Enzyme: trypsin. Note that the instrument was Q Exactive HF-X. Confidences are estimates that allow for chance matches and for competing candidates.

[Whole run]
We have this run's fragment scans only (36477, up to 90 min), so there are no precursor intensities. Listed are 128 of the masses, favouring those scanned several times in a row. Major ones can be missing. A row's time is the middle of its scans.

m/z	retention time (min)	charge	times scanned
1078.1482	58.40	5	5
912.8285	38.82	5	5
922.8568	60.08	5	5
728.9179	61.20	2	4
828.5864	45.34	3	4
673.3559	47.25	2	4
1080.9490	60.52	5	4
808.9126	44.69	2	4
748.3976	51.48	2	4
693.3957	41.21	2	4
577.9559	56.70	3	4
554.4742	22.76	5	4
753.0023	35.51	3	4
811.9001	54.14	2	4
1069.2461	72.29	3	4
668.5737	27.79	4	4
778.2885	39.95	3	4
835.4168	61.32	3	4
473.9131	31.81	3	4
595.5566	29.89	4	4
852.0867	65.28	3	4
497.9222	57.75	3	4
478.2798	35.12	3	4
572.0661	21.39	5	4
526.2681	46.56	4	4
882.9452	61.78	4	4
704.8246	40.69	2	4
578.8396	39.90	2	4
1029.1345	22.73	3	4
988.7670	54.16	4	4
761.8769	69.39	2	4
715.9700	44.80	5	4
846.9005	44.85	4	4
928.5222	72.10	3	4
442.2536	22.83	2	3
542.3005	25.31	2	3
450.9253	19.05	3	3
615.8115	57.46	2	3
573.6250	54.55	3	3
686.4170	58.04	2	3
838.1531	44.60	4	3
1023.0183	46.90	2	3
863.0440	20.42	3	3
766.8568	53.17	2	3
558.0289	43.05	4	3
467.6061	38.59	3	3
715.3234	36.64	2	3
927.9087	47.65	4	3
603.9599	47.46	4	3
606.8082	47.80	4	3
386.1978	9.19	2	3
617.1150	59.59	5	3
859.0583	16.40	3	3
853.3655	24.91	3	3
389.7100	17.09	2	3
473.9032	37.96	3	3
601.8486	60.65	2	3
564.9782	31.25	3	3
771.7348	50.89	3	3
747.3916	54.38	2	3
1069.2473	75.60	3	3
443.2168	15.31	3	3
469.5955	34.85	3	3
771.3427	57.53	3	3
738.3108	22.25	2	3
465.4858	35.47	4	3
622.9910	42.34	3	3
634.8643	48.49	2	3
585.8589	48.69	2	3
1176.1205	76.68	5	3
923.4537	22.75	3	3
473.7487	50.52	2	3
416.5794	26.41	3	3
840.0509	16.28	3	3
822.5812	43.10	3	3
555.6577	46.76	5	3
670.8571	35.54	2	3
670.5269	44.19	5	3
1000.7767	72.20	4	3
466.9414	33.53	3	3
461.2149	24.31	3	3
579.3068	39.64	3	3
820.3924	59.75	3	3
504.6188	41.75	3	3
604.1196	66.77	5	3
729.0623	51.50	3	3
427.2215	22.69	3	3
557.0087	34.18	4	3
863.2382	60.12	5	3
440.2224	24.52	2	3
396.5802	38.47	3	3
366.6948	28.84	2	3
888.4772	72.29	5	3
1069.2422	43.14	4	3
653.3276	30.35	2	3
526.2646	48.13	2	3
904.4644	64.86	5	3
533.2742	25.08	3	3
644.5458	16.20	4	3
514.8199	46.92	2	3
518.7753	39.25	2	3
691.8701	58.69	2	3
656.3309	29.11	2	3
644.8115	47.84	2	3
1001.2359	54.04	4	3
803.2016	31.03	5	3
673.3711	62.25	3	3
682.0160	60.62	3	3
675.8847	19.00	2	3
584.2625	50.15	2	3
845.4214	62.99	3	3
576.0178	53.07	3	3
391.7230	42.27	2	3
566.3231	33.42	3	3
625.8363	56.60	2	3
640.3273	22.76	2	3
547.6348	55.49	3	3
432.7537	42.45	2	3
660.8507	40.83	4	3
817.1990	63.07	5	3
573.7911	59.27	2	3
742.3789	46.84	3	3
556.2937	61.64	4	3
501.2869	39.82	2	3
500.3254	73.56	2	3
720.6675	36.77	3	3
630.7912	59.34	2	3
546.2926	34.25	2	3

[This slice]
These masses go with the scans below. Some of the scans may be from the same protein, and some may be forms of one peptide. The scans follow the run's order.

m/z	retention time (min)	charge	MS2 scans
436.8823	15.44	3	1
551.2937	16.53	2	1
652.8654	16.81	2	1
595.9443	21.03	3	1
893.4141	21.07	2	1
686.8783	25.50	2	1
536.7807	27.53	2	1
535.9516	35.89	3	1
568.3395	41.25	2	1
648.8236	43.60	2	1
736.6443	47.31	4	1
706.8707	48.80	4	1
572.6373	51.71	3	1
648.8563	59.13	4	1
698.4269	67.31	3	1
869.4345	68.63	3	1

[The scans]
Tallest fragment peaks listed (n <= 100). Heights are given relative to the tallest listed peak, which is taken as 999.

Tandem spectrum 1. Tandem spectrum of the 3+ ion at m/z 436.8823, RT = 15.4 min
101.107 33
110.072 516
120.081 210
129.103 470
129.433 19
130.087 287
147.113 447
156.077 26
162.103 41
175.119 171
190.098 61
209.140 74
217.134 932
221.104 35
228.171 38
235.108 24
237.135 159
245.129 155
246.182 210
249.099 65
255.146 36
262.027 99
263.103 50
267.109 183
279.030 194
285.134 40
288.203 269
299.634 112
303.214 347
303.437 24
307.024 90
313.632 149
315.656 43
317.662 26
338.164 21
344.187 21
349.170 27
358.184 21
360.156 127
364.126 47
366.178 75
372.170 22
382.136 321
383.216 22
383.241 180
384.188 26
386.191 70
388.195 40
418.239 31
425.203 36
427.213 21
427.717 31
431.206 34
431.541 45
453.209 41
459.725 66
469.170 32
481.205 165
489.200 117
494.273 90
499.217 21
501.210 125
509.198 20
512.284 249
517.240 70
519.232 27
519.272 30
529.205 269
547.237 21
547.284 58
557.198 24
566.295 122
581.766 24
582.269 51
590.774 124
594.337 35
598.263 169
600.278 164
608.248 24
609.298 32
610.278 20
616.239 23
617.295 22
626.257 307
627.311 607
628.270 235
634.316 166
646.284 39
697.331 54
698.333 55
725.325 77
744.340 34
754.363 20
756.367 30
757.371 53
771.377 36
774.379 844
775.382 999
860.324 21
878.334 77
Match: KFDFHSEDKR
Conf.: 0.99
Fragment assignments: 175.12 y1 | 303.21 y2 | 418.24 y3 | 547.28 y4 | 634.32 y5 | 317.66 y5²⁺ | 771.38 y6 | 386.19 y6²⁺ | 459.73 y7²⁺ | 517.24 y8²⁺ | 590.77 y9²⁺ | 338.16 b5²⁺ | 617.30 y5-NH3 | 581.77 y9-H2O²⁺ | 744.34 b6-H2O | 101.11 a1 | 431.21 parent-NH3³⁺ | 110.07 imm(H) | 120.08 imm(F) | 431.54 parent-NH3³⁺ 13C

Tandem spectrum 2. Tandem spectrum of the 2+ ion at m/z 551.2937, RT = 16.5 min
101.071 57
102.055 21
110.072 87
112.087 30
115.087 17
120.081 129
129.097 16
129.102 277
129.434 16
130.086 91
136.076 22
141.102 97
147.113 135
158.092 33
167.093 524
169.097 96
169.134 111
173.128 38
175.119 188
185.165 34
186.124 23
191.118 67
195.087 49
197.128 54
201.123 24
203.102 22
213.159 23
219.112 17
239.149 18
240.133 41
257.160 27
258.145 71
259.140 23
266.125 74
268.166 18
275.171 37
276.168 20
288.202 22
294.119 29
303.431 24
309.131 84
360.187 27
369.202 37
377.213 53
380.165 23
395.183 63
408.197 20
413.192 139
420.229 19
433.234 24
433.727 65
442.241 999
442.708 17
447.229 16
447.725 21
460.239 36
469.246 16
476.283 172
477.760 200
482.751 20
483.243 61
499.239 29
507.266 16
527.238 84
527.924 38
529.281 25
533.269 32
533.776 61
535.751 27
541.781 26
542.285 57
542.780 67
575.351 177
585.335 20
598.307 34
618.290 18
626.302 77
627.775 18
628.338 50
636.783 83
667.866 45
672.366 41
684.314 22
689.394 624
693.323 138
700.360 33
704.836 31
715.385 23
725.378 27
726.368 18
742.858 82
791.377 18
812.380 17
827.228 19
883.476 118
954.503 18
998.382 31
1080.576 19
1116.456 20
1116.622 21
Match: FAH[Carbamidomethyl]NVVTTR
Conf.: 0.90
Fragment assignments: 175.12 y1 | 276.17 y2 | 377.21 y3 | 476.28 y4 | 575.35 y5 | 689.39 y6 | 883.48 y7 | 442.24 y7²⁺ | 954.50 y8 | 477.76 y8²⁺ | 219.11 b2 | 413.19 b3 | 527.24 b4 | 626.30 b5 | 725.38 b6 | 158.09 y1-NH3 | 259.14 y2-NH3 | 360.19 y3-NH3 | 672.37 y6-NH3 | 433.23 y7-H2O²⁺ | 433.73 y7-NH3²⁺ | 469.25 y8-NH3²⁺ | 395.18 b3-H2O | 191.12 a2 | 499.24 a4 | 598.31 a5 | 542.29 parent-H2O²⁺ | 542.78 parent-NH3²⁺ | 173.13 internal VT-CO | 201.12 internal VT | 203.10 internal TT | 266.13 internal AH[Carbamidomethyl] | 309.13 internal H[Carbamidomethyl]N | 380.17 internal AH[Carbamidomethyl]N | 408.20 internal H[Carbamidomethyl]NV | 507.27 internal H[Carbamidomethyl]NVV | 110.07 imm(H) | 112.09 imm(R-NH3) | 120.08 imm(F)

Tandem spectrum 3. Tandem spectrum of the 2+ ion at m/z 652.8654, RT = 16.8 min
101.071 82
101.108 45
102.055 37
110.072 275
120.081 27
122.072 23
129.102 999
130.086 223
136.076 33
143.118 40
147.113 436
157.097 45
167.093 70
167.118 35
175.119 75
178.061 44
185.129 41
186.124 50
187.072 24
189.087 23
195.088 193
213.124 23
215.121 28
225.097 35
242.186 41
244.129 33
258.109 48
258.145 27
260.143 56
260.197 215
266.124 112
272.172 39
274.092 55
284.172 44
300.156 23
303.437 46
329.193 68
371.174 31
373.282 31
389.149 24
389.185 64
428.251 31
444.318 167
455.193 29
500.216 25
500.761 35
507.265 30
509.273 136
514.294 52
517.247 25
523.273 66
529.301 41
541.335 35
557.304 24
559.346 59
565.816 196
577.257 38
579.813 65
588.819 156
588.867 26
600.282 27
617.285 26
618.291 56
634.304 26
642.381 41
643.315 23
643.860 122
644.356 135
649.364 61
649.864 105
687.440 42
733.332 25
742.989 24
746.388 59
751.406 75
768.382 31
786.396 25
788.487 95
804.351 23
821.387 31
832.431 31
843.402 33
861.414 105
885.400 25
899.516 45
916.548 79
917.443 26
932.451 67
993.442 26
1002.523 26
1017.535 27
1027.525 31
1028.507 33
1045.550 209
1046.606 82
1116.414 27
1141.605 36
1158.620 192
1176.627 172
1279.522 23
Match: KMEQTKDALLK
Conf.: 0.99
Fragment assignments: 147.11 y1 | 260.20 y2 | 373.28 y3 | 444.32 y4 | 559.35 y5 | 687.44 y6 | 788.49 y7 | 916.55 y8 | 1176.63 y10 | 588.82 y10²⁺ | 260.14 b2 | 389.19 b3 | 517.25 b4 | 618.29 b5 | 746.39 b6 | 861.41 b7 | 932.45 b8 | 523.27 b9²⁺ | 1158.62 b10 | 579.81 b10²⁺ | 129.10 y1-H2O | 130.09 y1-NH3 | 242.19 y2-H2O | 541.34 y5-H2O | 899.52 y8-NH3 | 514.29 y9-H2O²⁺ | 371.17 b3-H2O | 500.22 b4-NH3 | 600.28 b5-H2O | 843.40 b7-H2O | 1027.53 b9-H2O | 1028.51 b9-NH3 | 101.11 a1 | 643.86 parent-H2O²⁺ | 644.36 parent-NH3²⁺ | 185.13 internal AL | 187.07 internal DA | 244.13 internal KD | 258.11 internal EQ | 300.16 internal DAL | 389.15 internal MEQ | 428.25 internal KDAL | 101.07 imm(Q) | 102.06 imm(E)

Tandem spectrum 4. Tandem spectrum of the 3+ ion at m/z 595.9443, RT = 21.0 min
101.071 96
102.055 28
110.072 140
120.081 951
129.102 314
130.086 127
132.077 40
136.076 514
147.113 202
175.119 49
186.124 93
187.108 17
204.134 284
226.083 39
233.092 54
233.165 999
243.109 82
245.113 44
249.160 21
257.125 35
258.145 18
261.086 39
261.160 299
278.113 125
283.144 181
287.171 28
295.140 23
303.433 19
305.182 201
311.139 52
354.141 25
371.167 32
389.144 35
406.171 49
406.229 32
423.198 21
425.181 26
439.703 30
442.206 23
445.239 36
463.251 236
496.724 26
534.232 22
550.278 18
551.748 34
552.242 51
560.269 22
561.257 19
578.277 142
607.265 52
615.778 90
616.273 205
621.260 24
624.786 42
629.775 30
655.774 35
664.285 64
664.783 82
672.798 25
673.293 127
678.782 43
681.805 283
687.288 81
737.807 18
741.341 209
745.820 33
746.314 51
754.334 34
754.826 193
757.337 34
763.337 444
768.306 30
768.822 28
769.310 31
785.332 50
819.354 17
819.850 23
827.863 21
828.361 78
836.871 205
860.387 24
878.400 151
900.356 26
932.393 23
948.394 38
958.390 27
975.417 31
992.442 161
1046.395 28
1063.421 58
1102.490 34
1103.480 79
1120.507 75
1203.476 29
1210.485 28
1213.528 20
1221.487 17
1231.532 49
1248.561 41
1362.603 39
Match: IFYNQQNHYDGTTGK
Conf.: 0.99
Fragment assignments: 147.11 y1 | 204.13 y2 | 305.18 y3 | 406.23 y4 | 463.25 y5 | 578.28 y6 | 741.34 y7 | 878.40 y8 | 439.70 y8²⁺ | 992.44 y9 | 496.72 y9²⁺ | 1120.51 y10 | 1248.56 y11 | 624.79 y11²⁺ | 1362.60 y12 | 681.81 y12²⁺ | 763.34 y13²⁺ | 836.87 y14²⁺ | 261.16 b2 | 129.10 y1-H2O | 130.09 y1-NH3 | 186.12 y2-H2O | 187.11 y2-NH3 | 287.17 y3-H2O | 445.24 y5-H2O | 560.27 y6-H2O | 561.26 y6-NH3 | 860.39 y8-H2O | 975.42 y9-NH3 | 1102.49 y10-H2O | 1103.48 y10-NH3 | 551.75 y10-H2O²⁺ | 552.24 y10-NH3²⁺ | 1231.53 y11-NH3 | 615.78 y11-H2O²⁺ | 616.27 y11-NH3²⁺ | 672.80 y12-H2O²⁺ | 673.29 y12-NH3²⁺ | 754.33 y13-H2O²⁺ | 754.83 y13-NH3²⁺ | 827.86 y14-H2O²⁺ | 828.36 y14-NH3²⁺ | 233.17 a2 | 243.11 internal NQ | 257.13 internal QQ | 278.11 internal YN | 283.14 internal FY-CO | 311.14 internal FY | 371.17 internal NQQ | 406.17 internal YNQ | 425.18 internal FYN | 534.23 internal YNQQ | 101.07 imm(Q) | 110.07 imm(H) | 120.08 imm(F) | 136.08 imm(Y)

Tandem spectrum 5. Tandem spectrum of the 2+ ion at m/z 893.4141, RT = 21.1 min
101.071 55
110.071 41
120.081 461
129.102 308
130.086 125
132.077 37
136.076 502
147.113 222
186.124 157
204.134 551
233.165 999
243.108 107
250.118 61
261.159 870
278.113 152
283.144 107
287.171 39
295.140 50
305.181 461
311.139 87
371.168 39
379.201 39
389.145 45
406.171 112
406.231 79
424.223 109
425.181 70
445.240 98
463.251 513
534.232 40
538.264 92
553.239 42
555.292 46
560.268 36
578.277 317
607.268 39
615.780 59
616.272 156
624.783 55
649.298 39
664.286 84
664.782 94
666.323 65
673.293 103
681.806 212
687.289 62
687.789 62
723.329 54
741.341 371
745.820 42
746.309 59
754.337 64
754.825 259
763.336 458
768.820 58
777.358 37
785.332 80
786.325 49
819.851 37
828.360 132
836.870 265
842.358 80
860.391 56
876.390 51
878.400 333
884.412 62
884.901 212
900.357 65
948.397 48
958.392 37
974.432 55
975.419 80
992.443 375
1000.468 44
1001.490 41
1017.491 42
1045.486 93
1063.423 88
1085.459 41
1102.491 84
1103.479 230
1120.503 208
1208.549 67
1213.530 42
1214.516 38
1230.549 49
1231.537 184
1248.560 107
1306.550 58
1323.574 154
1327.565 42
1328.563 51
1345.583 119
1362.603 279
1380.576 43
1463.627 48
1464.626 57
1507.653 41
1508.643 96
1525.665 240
Same neutral mass as scan 4, in a different charge state and at about the same time. The peaks in common include scan 4's y9, y10, y11, y11²⁺, y12, y12²⁺, y13²⁺ and y14²⁺.
Match: IFYNQQNHYDGTTGK
Conf.: 0.99
Fragment assignments: 147.11 y1 | 204.13 y2 | 305.18 y3 | 406.23 y4 | 463.25 y5 | 578.28 y6 | 741.34 y7 | 878.40 y8 | 992.44 y9 | 1120.50 y10 | 1248.56 y11 | 624.78 y11²⁺ | 1362.60 y12 | 681.81 y12²⁺ | 1525.67 y13 | 763.34 y13²⁺ | 836.87 y14²⁺ | 261.16 b2 | 424.22 b3 | 538.26 b4 | 666.32 b5 | 1045.49 b8 | 1208.55 b9 | 1323.57 b10 | 129.10 y1-H2O | 130.09 y1-NH3 | 186.12 y2-H2O | 287.17 y3-H2O | 445.24 y5-H2O | 560.27 y6-H2O | 723.33 y7-H2O | 860.39 y8-H2O | 974.43 y9-H2O | 975.42 y9-NH3 | 1102.49 y10-H2O | 1103.48 y10-NH3 | 1230.55 y11-H2O | 1231.54 y11-NH3 | 615.78 y11-H2O²⁺ | 616.27 y11-NH3²⁺ | 1345.58 y12-NH3 | 673.29 y12-NH3²⁺ | 1507.65 y13-H2O | 1508.64 y13-NH3 | 754.34 y13-H2O²⁺ | 754.83 y13-NH3²⁺ | 828.36 y14-NH3²⁺ | 649.30 b5-NH3 | 777.36 b6-NH3 | 1306.55 b10-NH3 | 1463.63 b12-H2O | 1464.63 b12-NH3 | 233.17 a2 | 1017.49 a8 | 884.41 parent-H2O²⁺ | 884.90 parent-NH3²⁺ | 243.11 internal NQ | 250.12 internal YN-CO | 278.11 internal YN | 283.14 internal FY-CO | 311.14 internal FY | 371.17 internal NQQ | 406.17 internal YNQ | 425.18 internal FYN | 534.23 internal YNQQ | 553.24 internal FYNQ | 101.07 imm(Q) | 110.07 imm(H) | 120.08 imm(F) | 136.08 imm(Y)

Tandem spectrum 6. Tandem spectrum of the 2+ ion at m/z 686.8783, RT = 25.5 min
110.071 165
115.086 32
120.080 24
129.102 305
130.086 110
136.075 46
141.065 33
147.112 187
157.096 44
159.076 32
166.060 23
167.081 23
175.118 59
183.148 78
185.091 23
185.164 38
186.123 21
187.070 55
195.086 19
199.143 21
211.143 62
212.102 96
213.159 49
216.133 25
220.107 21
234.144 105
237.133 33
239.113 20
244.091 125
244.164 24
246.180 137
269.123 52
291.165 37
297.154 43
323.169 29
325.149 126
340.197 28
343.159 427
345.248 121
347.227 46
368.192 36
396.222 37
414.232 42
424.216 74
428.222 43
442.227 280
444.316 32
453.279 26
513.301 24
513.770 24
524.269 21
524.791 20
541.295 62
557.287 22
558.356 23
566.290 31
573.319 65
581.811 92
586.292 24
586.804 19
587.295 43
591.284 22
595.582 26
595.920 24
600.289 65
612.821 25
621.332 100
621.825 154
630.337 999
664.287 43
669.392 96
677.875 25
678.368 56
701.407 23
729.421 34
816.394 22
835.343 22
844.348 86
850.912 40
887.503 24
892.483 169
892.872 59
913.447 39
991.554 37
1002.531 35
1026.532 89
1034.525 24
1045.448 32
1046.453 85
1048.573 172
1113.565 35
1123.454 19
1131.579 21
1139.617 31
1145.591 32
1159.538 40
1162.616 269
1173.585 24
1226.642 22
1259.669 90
Match: IPNGVYRPELSK
Conf.: 0.90
Fragment assignments: 147.11 y1 | 234.14 y2 | 347.23 y3 | 573.32 y5 | 729.42 y6 | 892.48 y7 | 991.55 y8 | 1048.57 y9 | 524.79 y9²⁺ | 1162.62 y10 | 581.81 y10²⁺ | 1259.67 y11 | 630.34 y11²⁺ | 211.14 b2 | 1026.53 b9 | 513.77 b9²⁺ | 1139.62 b10 | 1226.64 b11 | 129.10 y1-H2O | 130.09 y1-NH3 | 216.13 y2-H2O | 1145.59 y10-NH3 | 621.33 y11-H2O²⁺ | 621.83 y11-NH3²⁺ | 183.15 a2 | 677.88 parent-H2O²⁺ | 678.37 parent-NH3²⁺ | 157.10 internal GV | 212.10 internal PN | 269.12 internal PNG | 368.19 internal PNGV | 136.08 imm(Y)

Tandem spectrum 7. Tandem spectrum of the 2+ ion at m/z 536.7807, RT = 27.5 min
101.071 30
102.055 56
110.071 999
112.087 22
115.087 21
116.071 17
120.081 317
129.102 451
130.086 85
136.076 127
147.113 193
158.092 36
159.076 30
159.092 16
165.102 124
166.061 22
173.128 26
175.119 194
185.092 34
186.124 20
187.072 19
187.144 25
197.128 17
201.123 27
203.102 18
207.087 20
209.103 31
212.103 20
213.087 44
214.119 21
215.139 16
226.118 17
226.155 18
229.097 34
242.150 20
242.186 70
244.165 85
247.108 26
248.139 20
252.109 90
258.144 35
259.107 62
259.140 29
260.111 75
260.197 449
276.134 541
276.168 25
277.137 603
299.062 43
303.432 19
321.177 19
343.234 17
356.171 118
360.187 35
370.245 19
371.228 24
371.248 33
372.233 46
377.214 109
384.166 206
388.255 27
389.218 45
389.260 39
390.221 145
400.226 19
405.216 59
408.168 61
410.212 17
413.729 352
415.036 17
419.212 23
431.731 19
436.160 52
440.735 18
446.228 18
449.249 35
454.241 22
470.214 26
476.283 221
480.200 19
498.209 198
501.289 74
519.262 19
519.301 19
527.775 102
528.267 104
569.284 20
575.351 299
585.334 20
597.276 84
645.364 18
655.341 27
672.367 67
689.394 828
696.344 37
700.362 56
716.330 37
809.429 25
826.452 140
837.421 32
Against scan 2, the neutral mass is about 29.03 Da lighter. Recurring here: that scan's y1, y2, y3, y4, y5 and y6. Shifted by that mass: that scan's b3 to 384.17, b4 to 498.21, b5 to 597.28, b6 to 696.34.
Match: [Formyl]-FAHNVVTTR
Conf.: 0.85
Fragment assignments: 175.12 y1 | 276.17 y2 | 377.21 y3 | 476.28 y4 | 575.35 y5 | 689.39 y6 | 826.45 y7 | 413.73 y7²⁺ | 449.25 y8²⁺ | 247.11 b2 | 384.17 b3 | 498.21 b4 | 597.28 b5 | 696.34 b6 | 158.09 y1-NH3 | 259.14 y2-NH3 | 360.19 y3-NH3 | 672.37 y6-NH3 | 809.43 y7-NH3 | 405.22 y7-NH3²⁺ | 440.74 y8-NH3²⁺ | 229.10 b2-H2O | 480.20 b4-H2O | 356.17 a3 | 470.21 a4 | 569.28 a5 | 527.78 parent-H2O²⁺ | 528.27 parent-NH3²⁺ | 173.13 internal VT-CO | 185.09 internal TT-H2O | 186.12 internal NV-CO | 201.12 internal VT | 203.10 internal TT | 209.10 internal AH | 214.12 internal NV | 252.11 internal HN | 110.07 imm(H) | 112.09 imm(R-NH3) | 120.08 imm(F)

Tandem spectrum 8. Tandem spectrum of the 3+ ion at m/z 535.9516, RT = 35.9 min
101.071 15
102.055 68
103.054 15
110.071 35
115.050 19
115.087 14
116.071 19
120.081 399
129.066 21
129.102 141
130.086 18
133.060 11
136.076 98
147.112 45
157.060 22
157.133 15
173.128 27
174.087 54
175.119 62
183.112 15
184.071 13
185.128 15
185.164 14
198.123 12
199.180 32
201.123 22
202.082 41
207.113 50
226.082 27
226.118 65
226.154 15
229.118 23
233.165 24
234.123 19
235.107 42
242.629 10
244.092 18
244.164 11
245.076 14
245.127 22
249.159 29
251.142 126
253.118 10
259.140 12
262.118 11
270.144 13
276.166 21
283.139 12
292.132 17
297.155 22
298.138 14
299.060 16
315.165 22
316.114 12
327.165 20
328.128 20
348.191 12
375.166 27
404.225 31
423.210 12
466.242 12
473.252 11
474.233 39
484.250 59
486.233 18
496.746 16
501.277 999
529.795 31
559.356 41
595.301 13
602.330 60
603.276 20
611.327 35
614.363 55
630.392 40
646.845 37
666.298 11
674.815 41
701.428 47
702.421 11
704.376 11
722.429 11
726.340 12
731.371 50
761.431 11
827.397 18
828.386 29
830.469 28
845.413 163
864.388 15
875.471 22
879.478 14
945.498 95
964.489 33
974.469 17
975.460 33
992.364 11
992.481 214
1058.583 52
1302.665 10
Match: KPYNVENFIPQTR
Conf.: 0.99
Fragment assignments: 175.12 y1 | 276.17 y2 | 404.23 y3 | 501.28 y4 | 251.14 y4²⁺ | 614.36 y5 | 761.43 y6 | 875.47 y7 | 226.15 b2 | 602.33 b5 | 731.37 b6 | 845.41 b7 | 423.21 b7²⁺ | 992.48 b8 | 496.75 b8²⁺ | 259.14 y2-NH3 | 484.25 y4-NH3 | 242.63 y4-NH3²⁺ | 486.23 b4-NH3 | 827.40 b7-H2O | 828.39 b7-NH3 | 974.47 b8-H2O | 975.46 b8-NH3 | 964.49 a8 | 198.12 internal PQ-CO | 201.12 internal VE-CO | 226.08 internal EN-H2O | 226.12 internal PQ | 229.12 internal VE | 234.12 internal NF-CO | 244.09 internal EN | 262.12 internal NF | 327.17 internal PQT | 375.17 internal PYN | 474.23 internal PYNV | 603.28 internal PYNVE | 101.07 imm(Q) | 102.06 imm(E) | 120.08 imm(F) | 136.08 imm(Y)

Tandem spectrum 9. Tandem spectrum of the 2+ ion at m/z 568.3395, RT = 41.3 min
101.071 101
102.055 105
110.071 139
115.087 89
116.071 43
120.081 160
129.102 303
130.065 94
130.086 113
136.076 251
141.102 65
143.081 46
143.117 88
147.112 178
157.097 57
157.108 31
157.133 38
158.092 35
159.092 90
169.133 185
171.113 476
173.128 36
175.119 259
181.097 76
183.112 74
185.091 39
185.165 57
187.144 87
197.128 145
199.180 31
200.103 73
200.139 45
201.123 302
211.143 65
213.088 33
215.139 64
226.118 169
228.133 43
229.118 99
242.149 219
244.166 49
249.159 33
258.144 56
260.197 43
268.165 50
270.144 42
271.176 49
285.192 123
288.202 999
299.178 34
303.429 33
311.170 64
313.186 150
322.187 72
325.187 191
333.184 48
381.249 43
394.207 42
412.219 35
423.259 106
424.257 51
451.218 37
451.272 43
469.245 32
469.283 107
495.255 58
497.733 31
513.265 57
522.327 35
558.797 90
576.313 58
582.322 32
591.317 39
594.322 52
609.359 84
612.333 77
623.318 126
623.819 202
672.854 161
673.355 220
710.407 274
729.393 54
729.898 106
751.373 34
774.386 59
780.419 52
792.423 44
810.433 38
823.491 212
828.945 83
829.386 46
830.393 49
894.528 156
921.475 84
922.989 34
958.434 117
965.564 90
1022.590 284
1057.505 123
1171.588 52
Match: IGAAITSVYLK
Conf.: 0.99
Fragment assignments: 147.11 y1 | 260.20 y2 | 423.26 y3 | 522.33 y4 | 609.36 y5 | 710.41 y6 | 823.49 y7 | 894.53 y8 | 965.56 y9 | 1022.59 y10 | 171.11 b2 | 242.15 b3 | 313.19 b4 | 129.10 y1-H2O | 130.09 y1-NH3 | 143.12 a2 | 285.19 a4 | 200.10 internal GAA | 451.22 internal TSVY | 136.08 imm(Y)

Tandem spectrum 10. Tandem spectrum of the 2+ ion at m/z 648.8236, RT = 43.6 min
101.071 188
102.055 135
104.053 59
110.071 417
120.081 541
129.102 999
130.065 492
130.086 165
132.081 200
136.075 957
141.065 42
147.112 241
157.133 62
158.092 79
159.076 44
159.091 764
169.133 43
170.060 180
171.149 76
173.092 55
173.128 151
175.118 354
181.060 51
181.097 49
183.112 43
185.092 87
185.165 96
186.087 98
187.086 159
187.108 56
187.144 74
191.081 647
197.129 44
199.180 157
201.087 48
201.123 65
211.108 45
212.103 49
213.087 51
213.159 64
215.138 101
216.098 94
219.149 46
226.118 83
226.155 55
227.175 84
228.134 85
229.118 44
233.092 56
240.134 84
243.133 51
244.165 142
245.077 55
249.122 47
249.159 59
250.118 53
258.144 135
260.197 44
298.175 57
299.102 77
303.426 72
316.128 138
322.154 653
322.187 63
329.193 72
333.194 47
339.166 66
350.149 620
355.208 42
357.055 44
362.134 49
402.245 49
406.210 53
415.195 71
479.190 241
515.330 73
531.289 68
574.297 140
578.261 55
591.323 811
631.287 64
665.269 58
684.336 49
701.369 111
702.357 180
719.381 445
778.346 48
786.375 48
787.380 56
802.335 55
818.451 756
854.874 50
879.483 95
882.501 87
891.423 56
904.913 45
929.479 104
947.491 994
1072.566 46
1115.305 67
Match: YWEVQPATFR
Conf.: 0.99
Fragment assignments: 175.12 y1 | 322.19 y2 | 591.32 y5 | 719.38 y6 | 818.45 y7 | 947.49 y8 | 350.15 b2 | 479.19 b3 | 578.26 b4 | 158.09 y1-NH3 | 406.21 y3-NH3 | 574.30 y5-NH3 | 701.37 y6-H2O | 702.36 y6-NH3 | 929.48 y8-H2O | 322.15 a2 | 173.09 internal AT | 201.12 internal EV-CO | 211.11 internal EV-H2O | 226.12 internal QP | 228.13 internal VQ | 229.12 internal EV | 249.12 internal TF | 316.13 internal WE | 415.20 internal WEV | 101.07 imm(Q) | 102.06 imm(E) | 120.08 imm(F) | 136.08 imm(Y) | 159.09 imm(W)

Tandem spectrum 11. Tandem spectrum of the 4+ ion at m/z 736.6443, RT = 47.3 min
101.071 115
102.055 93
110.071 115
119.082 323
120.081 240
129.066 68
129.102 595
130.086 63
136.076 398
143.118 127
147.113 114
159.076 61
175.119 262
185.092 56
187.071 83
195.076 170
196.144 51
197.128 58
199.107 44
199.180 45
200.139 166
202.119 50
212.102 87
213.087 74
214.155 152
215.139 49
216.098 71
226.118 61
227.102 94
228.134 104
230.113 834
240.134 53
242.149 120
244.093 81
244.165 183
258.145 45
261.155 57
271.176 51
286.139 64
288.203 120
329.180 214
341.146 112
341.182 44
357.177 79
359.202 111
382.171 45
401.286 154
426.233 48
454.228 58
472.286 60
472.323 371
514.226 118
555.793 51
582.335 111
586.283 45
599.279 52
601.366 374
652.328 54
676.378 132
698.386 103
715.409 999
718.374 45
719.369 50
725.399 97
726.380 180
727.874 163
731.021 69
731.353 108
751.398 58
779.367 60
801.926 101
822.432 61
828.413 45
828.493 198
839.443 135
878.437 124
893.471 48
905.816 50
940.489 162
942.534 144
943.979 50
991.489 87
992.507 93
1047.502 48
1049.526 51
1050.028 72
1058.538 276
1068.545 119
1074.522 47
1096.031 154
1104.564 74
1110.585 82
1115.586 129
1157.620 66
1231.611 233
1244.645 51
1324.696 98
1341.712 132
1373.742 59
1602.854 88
Match: TQVADAKNYIEKIQPSGGTNINEALLR
Conf.: 0.99
Fragment assignments: 175.12 y1 | 288.20 y2 | 401.29 y3 | 472.32 y4 | 601.37 y5 | 715.41 y6 | 828.49 y7 | 942.53 y8 | 1157.62 y11 | 1244.65 y12 | 1341.71 y13 | 1115.59 y20²⁺ | 230.11 b2 | 329.18 b3 | 586.28 b6 | 828.41 b8 | 991.49 b9 | 1104.56 b10 | 1602.85 b14 | 801.93 b14²⁺ | 1058.54 b20²⁺ | 271.18 y2-NH3 | 698.39 y6-NH3 | 1324.70 y13-NH3 | 726.38 y14-H2O²⁺ | 212.10 b2-H2O | 213.09 b2-NH3 | 992.51 b19-H2O²⁺ | 1049.53 b20-H2O²⁺ | 1050.03 b20-NH3²⁺ | 202.12 a2 | 159.08 internal GT | 185.09 internal PS | 187.07 internal AD | 200.14 internal AK | 214.16 internal IQ-CO | 216.10 internal TN | 226.12 internal QP | 228.13 internal QV | 240.13 internal EK-H2O | 242.15 internal IQ | 244.09 internal NE | 258.15 internal EK | 286.14 internal VAD | 357.18 internal INE | 426.23 internal IQPS | 514.23 internal PSGGTN | 101.07 imm(Q) | 102.06 imm(E) | 136.08 imm(Y)

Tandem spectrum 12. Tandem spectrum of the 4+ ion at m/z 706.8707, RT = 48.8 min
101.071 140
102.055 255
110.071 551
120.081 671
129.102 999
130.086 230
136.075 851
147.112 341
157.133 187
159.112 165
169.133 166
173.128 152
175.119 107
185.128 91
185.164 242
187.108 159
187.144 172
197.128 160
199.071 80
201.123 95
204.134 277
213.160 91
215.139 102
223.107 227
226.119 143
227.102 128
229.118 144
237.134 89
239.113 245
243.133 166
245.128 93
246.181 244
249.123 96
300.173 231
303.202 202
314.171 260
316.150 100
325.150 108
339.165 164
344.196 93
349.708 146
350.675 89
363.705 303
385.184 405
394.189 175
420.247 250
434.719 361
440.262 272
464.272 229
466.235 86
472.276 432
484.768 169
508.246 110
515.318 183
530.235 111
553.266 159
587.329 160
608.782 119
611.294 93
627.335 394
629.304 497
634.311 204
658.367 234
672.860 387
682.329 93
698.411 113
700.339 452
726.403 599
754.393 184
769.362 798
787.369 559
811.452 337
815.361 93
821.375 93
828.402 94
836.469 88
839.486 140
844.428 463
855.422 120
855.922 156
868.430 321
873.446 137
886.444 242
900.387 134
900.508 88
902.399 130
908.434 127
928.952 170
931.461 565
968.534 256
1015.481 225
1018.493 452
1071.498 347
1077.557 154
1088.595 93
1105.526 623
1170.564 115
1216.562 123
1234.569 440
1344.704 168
Match: GRHLYVLEFSDYPGIHEPLEPEVK
Conf.: 0.90
Fragment assignments: 147.11 y1 | 246.18 y2 | 472.28 y4 | 811.45 y7 | 1077.56 y9 | 1344.70 y12 | 672.86 y12²⁺ | 754.39 y13²⁺ | 855.42 y15²⁺ | 928.95 y16²⁺ | 464.27 b4 | 627.34 b5 | 314.17 b5²⁺ | 726.40 b6 | 363.71 b6²⁺ | 839.49 b7 | 420.25 b7²⁺ | 968.53 b8 | 484.77 b8²⁺ | 129.10 y1-H2O | 130.09 y1-NH3 | 698.41 a6 | 102.06 imm(E) | 110.07 imm(H) | 120.08 imm(F) | 136.08 imm(Y) | 855.92 y15²⁺ 13C
Probable co-eluting peptide: HTFSGVASVESSSGEAFHVGK/3 at m/z 707.34, with 204.13 y2 | 239.11 b2 | 303.20 y3 | 440.26 y4 | 530.24 b5 | 587.33 y5 | 629.30 b6 | 658.37 y6 | 700.34 b7 | 787.37 b8 | 844.43 y8 | 886.44 b9 | 931.46 y9 | 1015.48 b10 | 1018.49 y10 | 1105.53 y11 | 1234.57 y12

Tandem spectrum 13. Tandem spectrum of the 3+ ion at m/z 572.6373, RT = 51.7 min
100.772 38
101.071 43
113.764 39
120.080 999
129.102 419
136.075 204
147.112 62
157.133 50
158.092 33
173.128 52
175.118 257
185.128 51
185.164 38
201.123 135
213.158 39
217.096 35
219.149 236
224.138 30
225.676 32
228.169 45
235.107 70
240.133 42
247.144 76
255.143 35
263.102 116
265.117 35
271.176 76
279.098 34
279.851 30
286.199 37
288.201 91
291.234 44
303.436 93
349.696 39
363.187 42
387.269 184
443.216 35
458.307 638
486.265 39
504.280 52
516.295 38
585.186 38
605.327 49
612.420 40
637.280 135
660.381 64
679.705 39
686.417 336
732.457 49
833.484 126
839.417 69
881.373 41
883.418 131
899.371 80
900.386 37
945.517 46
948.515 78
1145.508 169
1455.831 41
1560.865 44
Match: FVKETYDFDIAVLR
Conf.: 0.99
Fragment assignments: 175.12 y1 | 288.20 y2 | 387.27 y3 | 458.31 y4 | 286.20 y5²⁺ | 686.42 y6 | 833.48 y7 | 948.52 y8 | 247.14 b2 | 504.28 b4 | 605.33 b5 | 883.42 b7 | 1145.51 b9 | 158.09 y1-NH3 | 271.18 y2-NH3 | 486.27 b4-H2O | 219.15 a2 | 157.13 internal IA-CO | 185.13 internal IA | 185.16 internal VL-CO | 213.16 internal VL | 228.17 internal VK | 235.11 internal DF-CO | 263.10 internal DF | 265.12 internal TY | 279.10 internal YD | 120.08 imm(F) | 136.08 imm(Y)

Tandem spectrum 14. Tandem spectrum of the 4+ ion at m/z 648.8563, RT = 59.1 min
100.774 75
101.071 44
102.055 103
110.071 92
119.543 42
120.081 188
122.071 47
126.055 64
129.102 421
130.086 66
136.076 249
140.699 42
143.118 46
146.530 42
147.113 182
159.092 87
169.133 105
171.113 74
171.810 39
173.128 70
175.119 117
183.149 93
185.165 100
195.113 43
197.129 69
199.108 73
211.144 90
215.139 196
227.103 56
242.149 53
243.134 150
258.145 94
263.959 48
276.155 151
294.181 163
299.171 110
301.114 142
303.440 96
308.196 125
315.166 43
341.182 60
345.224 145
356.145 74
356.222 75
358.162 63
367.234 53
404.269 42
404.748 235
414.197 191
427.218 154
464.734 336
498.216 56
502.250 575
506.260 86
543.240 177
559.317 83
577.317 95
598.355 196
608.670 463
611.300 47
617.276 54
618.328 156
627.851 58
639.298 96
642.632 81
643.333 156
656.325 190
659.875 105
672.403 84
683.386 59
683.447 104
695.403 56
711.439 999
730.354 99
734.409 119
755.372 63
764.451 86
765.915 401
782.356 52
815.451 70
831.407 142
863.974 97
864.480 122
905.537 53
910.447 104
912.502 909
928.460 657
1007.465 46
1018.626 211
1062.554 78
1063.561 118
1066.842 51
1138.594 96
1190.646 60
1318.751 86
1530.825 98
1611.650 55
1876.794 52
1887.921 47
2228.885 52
Match: IEDANLIPPVPDKKFQDLVDAVR
Conf.: 0.99
Fragment assignments: 175.12 y1 | 345.22 y3 | 559.32 y5 | 672.40 y6 | 1062.55 y9 | 1190.65 y10 | 1318.75 y11 | 659.88 y11²⁺ | 815.45 y14²⁺ | 863.97 y15²⁺ | 912.50 y16²⁺ | 608.67 y16³⁺ | 243.13 b2 | 358.16 b3 | 543.24 b5 | 656.33 b6 | 639.30 b6-NH3 | 215.14 a2 | 294.18 internal PPV | 299.17 internal ANL | 301.11 internal DAN | 308.20 internal IPP | 341.18 internal PDK | 414.20 internal DANL | 506.26 internal PPVPD | 101.07 imm(Q) | 102.06 imm(E) | 120.08 imm(F) | 864.48 y15²⁺ 13C

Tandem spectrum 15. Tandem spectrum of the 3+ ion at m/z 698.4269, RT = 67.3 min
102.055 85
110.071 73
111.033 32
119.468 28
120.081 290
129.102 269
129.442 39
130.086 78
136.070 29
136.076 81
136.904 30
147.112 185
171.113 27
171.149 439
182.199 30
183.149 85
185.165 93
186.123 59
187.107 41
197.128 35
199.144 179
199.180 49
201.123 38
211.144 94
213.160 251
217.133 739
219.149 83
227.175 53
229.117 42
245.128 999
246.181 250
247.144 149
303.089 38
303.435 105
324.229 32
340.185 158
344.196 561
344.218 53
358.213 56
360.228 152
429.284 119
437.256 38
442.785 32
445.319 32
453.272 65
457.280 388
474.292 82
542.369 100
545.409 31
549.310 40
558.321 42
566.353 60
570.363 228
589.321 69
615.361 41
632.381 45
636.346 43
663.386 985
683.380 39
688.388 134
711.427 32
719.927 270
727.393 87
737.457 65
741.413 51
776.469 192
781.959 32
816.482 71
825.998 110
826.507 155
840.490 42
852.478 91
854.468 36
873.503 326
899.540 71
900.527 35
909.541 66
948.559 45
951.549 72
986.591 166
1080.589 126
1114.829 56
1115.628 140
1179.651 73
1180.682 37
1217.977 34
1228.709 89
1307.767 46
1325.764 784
Match: VVPFVLLPLEIGKVDVEVK
Conf.: 0.99
Fragment assignments: 147.11 y1 | 246.18 y2 | 474.29 y4 | 589.32 y5 | 688.39 y6 | 816.48 y7 | 873.50 y8 | 437.26 y8²⁺ | 986.59 y9 | 1115.63 y10 | 558.32 y10²⁺ | 1228.71 y11 | 1325.76 y12 | 663.39 y12²⁺ | 719.93 y13²⁺ | 776.47 y14²⁺ | 826.00 y15²⁺ | 899.54 y16²⁺ | 632.38 y17³⁺ | 199.14 b2 | 129.10 y1-H2O | 130.09 y1-NH3 | 549.31 y10-H2O²⁺ | 1307.77 y12-H2O | 171.15 a2 | 171.11 internal IG | 183.15 internal LP-CO | 185.17 internal VL-CO | 186.12 internal GK | 197.13 internal VP | 199.18 internal LL-CO | 201.12 internal VE-CO | 211.14 internal LP | 213.16 internal VL | 217.13 internal PF-CO | 219.15 internal FV-CO | 227.18 internal LL | 229.12 internal VE | 245.13 internal PF | 247.14 internal FV | 324.23 internal LLP | 340.19 internal PLE | 344.20 internal VPF | 360.23 internal FVL | 453.27 internal LPLE | 457.28 internal PFVL | 570.36 internal PFVLL | 102.06 imm(E) | 120.08 imm(F) | 826.51 y15²⁺ 13C

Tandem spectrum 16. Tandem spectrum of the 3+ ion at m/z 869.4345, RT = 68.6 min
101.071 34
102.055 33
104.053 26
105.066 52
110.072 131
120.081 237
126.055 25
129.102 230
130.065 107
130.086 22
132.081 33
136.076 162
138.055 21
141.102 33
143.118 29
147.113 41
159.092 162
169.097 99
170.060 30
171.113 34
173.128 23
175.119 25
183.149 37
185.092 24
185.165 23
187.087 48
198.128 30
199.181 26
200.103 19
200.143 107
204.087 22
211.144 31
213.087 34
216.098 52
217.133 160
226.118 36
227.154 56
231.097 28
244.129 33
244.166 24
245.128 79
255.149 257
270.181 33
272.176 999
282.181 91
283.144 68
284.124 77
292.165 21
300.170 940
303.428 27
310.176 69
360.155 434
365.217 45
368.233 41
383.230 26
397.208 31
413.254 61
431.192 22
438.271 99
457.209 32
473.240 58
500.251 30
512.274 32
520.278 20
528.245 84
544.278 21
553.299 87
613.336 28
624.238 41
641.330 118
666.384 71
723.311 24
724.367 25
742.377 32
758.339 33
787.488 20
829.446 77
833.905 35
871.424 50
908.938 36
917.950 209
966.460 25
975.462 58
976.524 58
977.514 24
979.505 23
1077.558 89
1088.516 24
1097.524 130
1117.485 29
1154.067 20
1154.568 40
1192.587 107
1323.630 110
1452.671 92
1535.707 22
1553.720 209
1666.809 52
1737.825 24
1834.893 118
Match: WLIPFDPALTEMDTFYLDKYK
Conf.: 0.99
Fragment assignments: 147.11 y1 | 310.18 y2 | 438.27 y3 | 553.30 y4 | 666.38 y5 | 829.45 y6 | 1077.56 y8 | 1192.59 y9 | 1323.63 y10 | 1452.67 y11 | 1553.72 y12 | 1666.81 y13 | 833.91 y13²⁺ | 1737.83 y14 | 1834.89 y15 | 917.95 y15²⁺ | 975.46 y16²⁺ | 1097.52 y18²⁺ | 1154.07 y19²⁺ | 300.17 b2 | 413.25 b3 | 129.10 y1-H2O | 130.09 y1-NH3 | 292.17 y2-H2O | 1535.71 y12-H2O | 908.94 y15-H2O²⁺ | 966.46 y16-H2O²⁺ | 1088.52 y18-H2O²⁺ | 272.18 a2 | 141.10 internal PA-CO | 169.10 internal PA | 183.15 internal IP-CO | 185.09 internal DP-CO | 211.14 internal IP | 213.09 internal DP | 217.13 internal PF-CO | 231.10 internal TE | 244.13 internal DK | 245.13 internal PF | 282.18 internal PAL | 284.12 internal DPA | 360.16 internal PFD | 383.23 internal PALT | 397.21 internal DPAL | 431.19 internal FDPA | 457.21 internal PFDP | 473.24 internal IPFD | 512.27 internal PALTE | 520.28 internal YLDK | 528.25 internal PFDPA | 641.33 internal PFDPAL | 102.06 imm(E) | 104.05 imm(M) | 120.08 imm(F) | 136.08 imm(Y) | 159.09 imm(W) | 1154.57 y19²⁺ 13C

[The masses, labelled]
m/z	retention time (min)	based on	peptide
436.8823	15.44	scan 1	KFDFHSEDKR
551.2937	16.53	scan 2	FAH[Carbamidomethyl]NVVTTR
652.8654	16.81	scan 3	KMEQTKDALLK
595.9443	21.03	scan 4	IFYNQQNHYDGTTGK
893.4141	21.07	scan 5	IFYNQQNHYDGTTGK
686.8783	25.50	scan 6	IPNGVYRPELSK
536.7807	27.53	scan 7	[Formyl]-FAHNVVTTR
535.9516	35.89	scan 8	KPYNVENFIPQTR
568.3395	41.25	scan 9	IGAAITSVYLK
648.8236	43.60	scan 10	YWEVQPATFR
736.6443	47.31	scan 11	TQVADAKNYIEKIQPSGGTNINEALLR
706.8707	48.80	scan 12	GRHLYVLEFSDYPGIHEPLEPEVK
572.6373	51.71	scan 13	FVKETYDFDIAVLR
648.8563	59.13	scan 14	IEDANLIPPVPDKKFQDLVDAVR
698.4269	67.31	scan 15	VVPFVLLPLEIGKVDVEVK
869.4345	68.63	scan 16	WLIPFDPALTEMDTFYLDKYK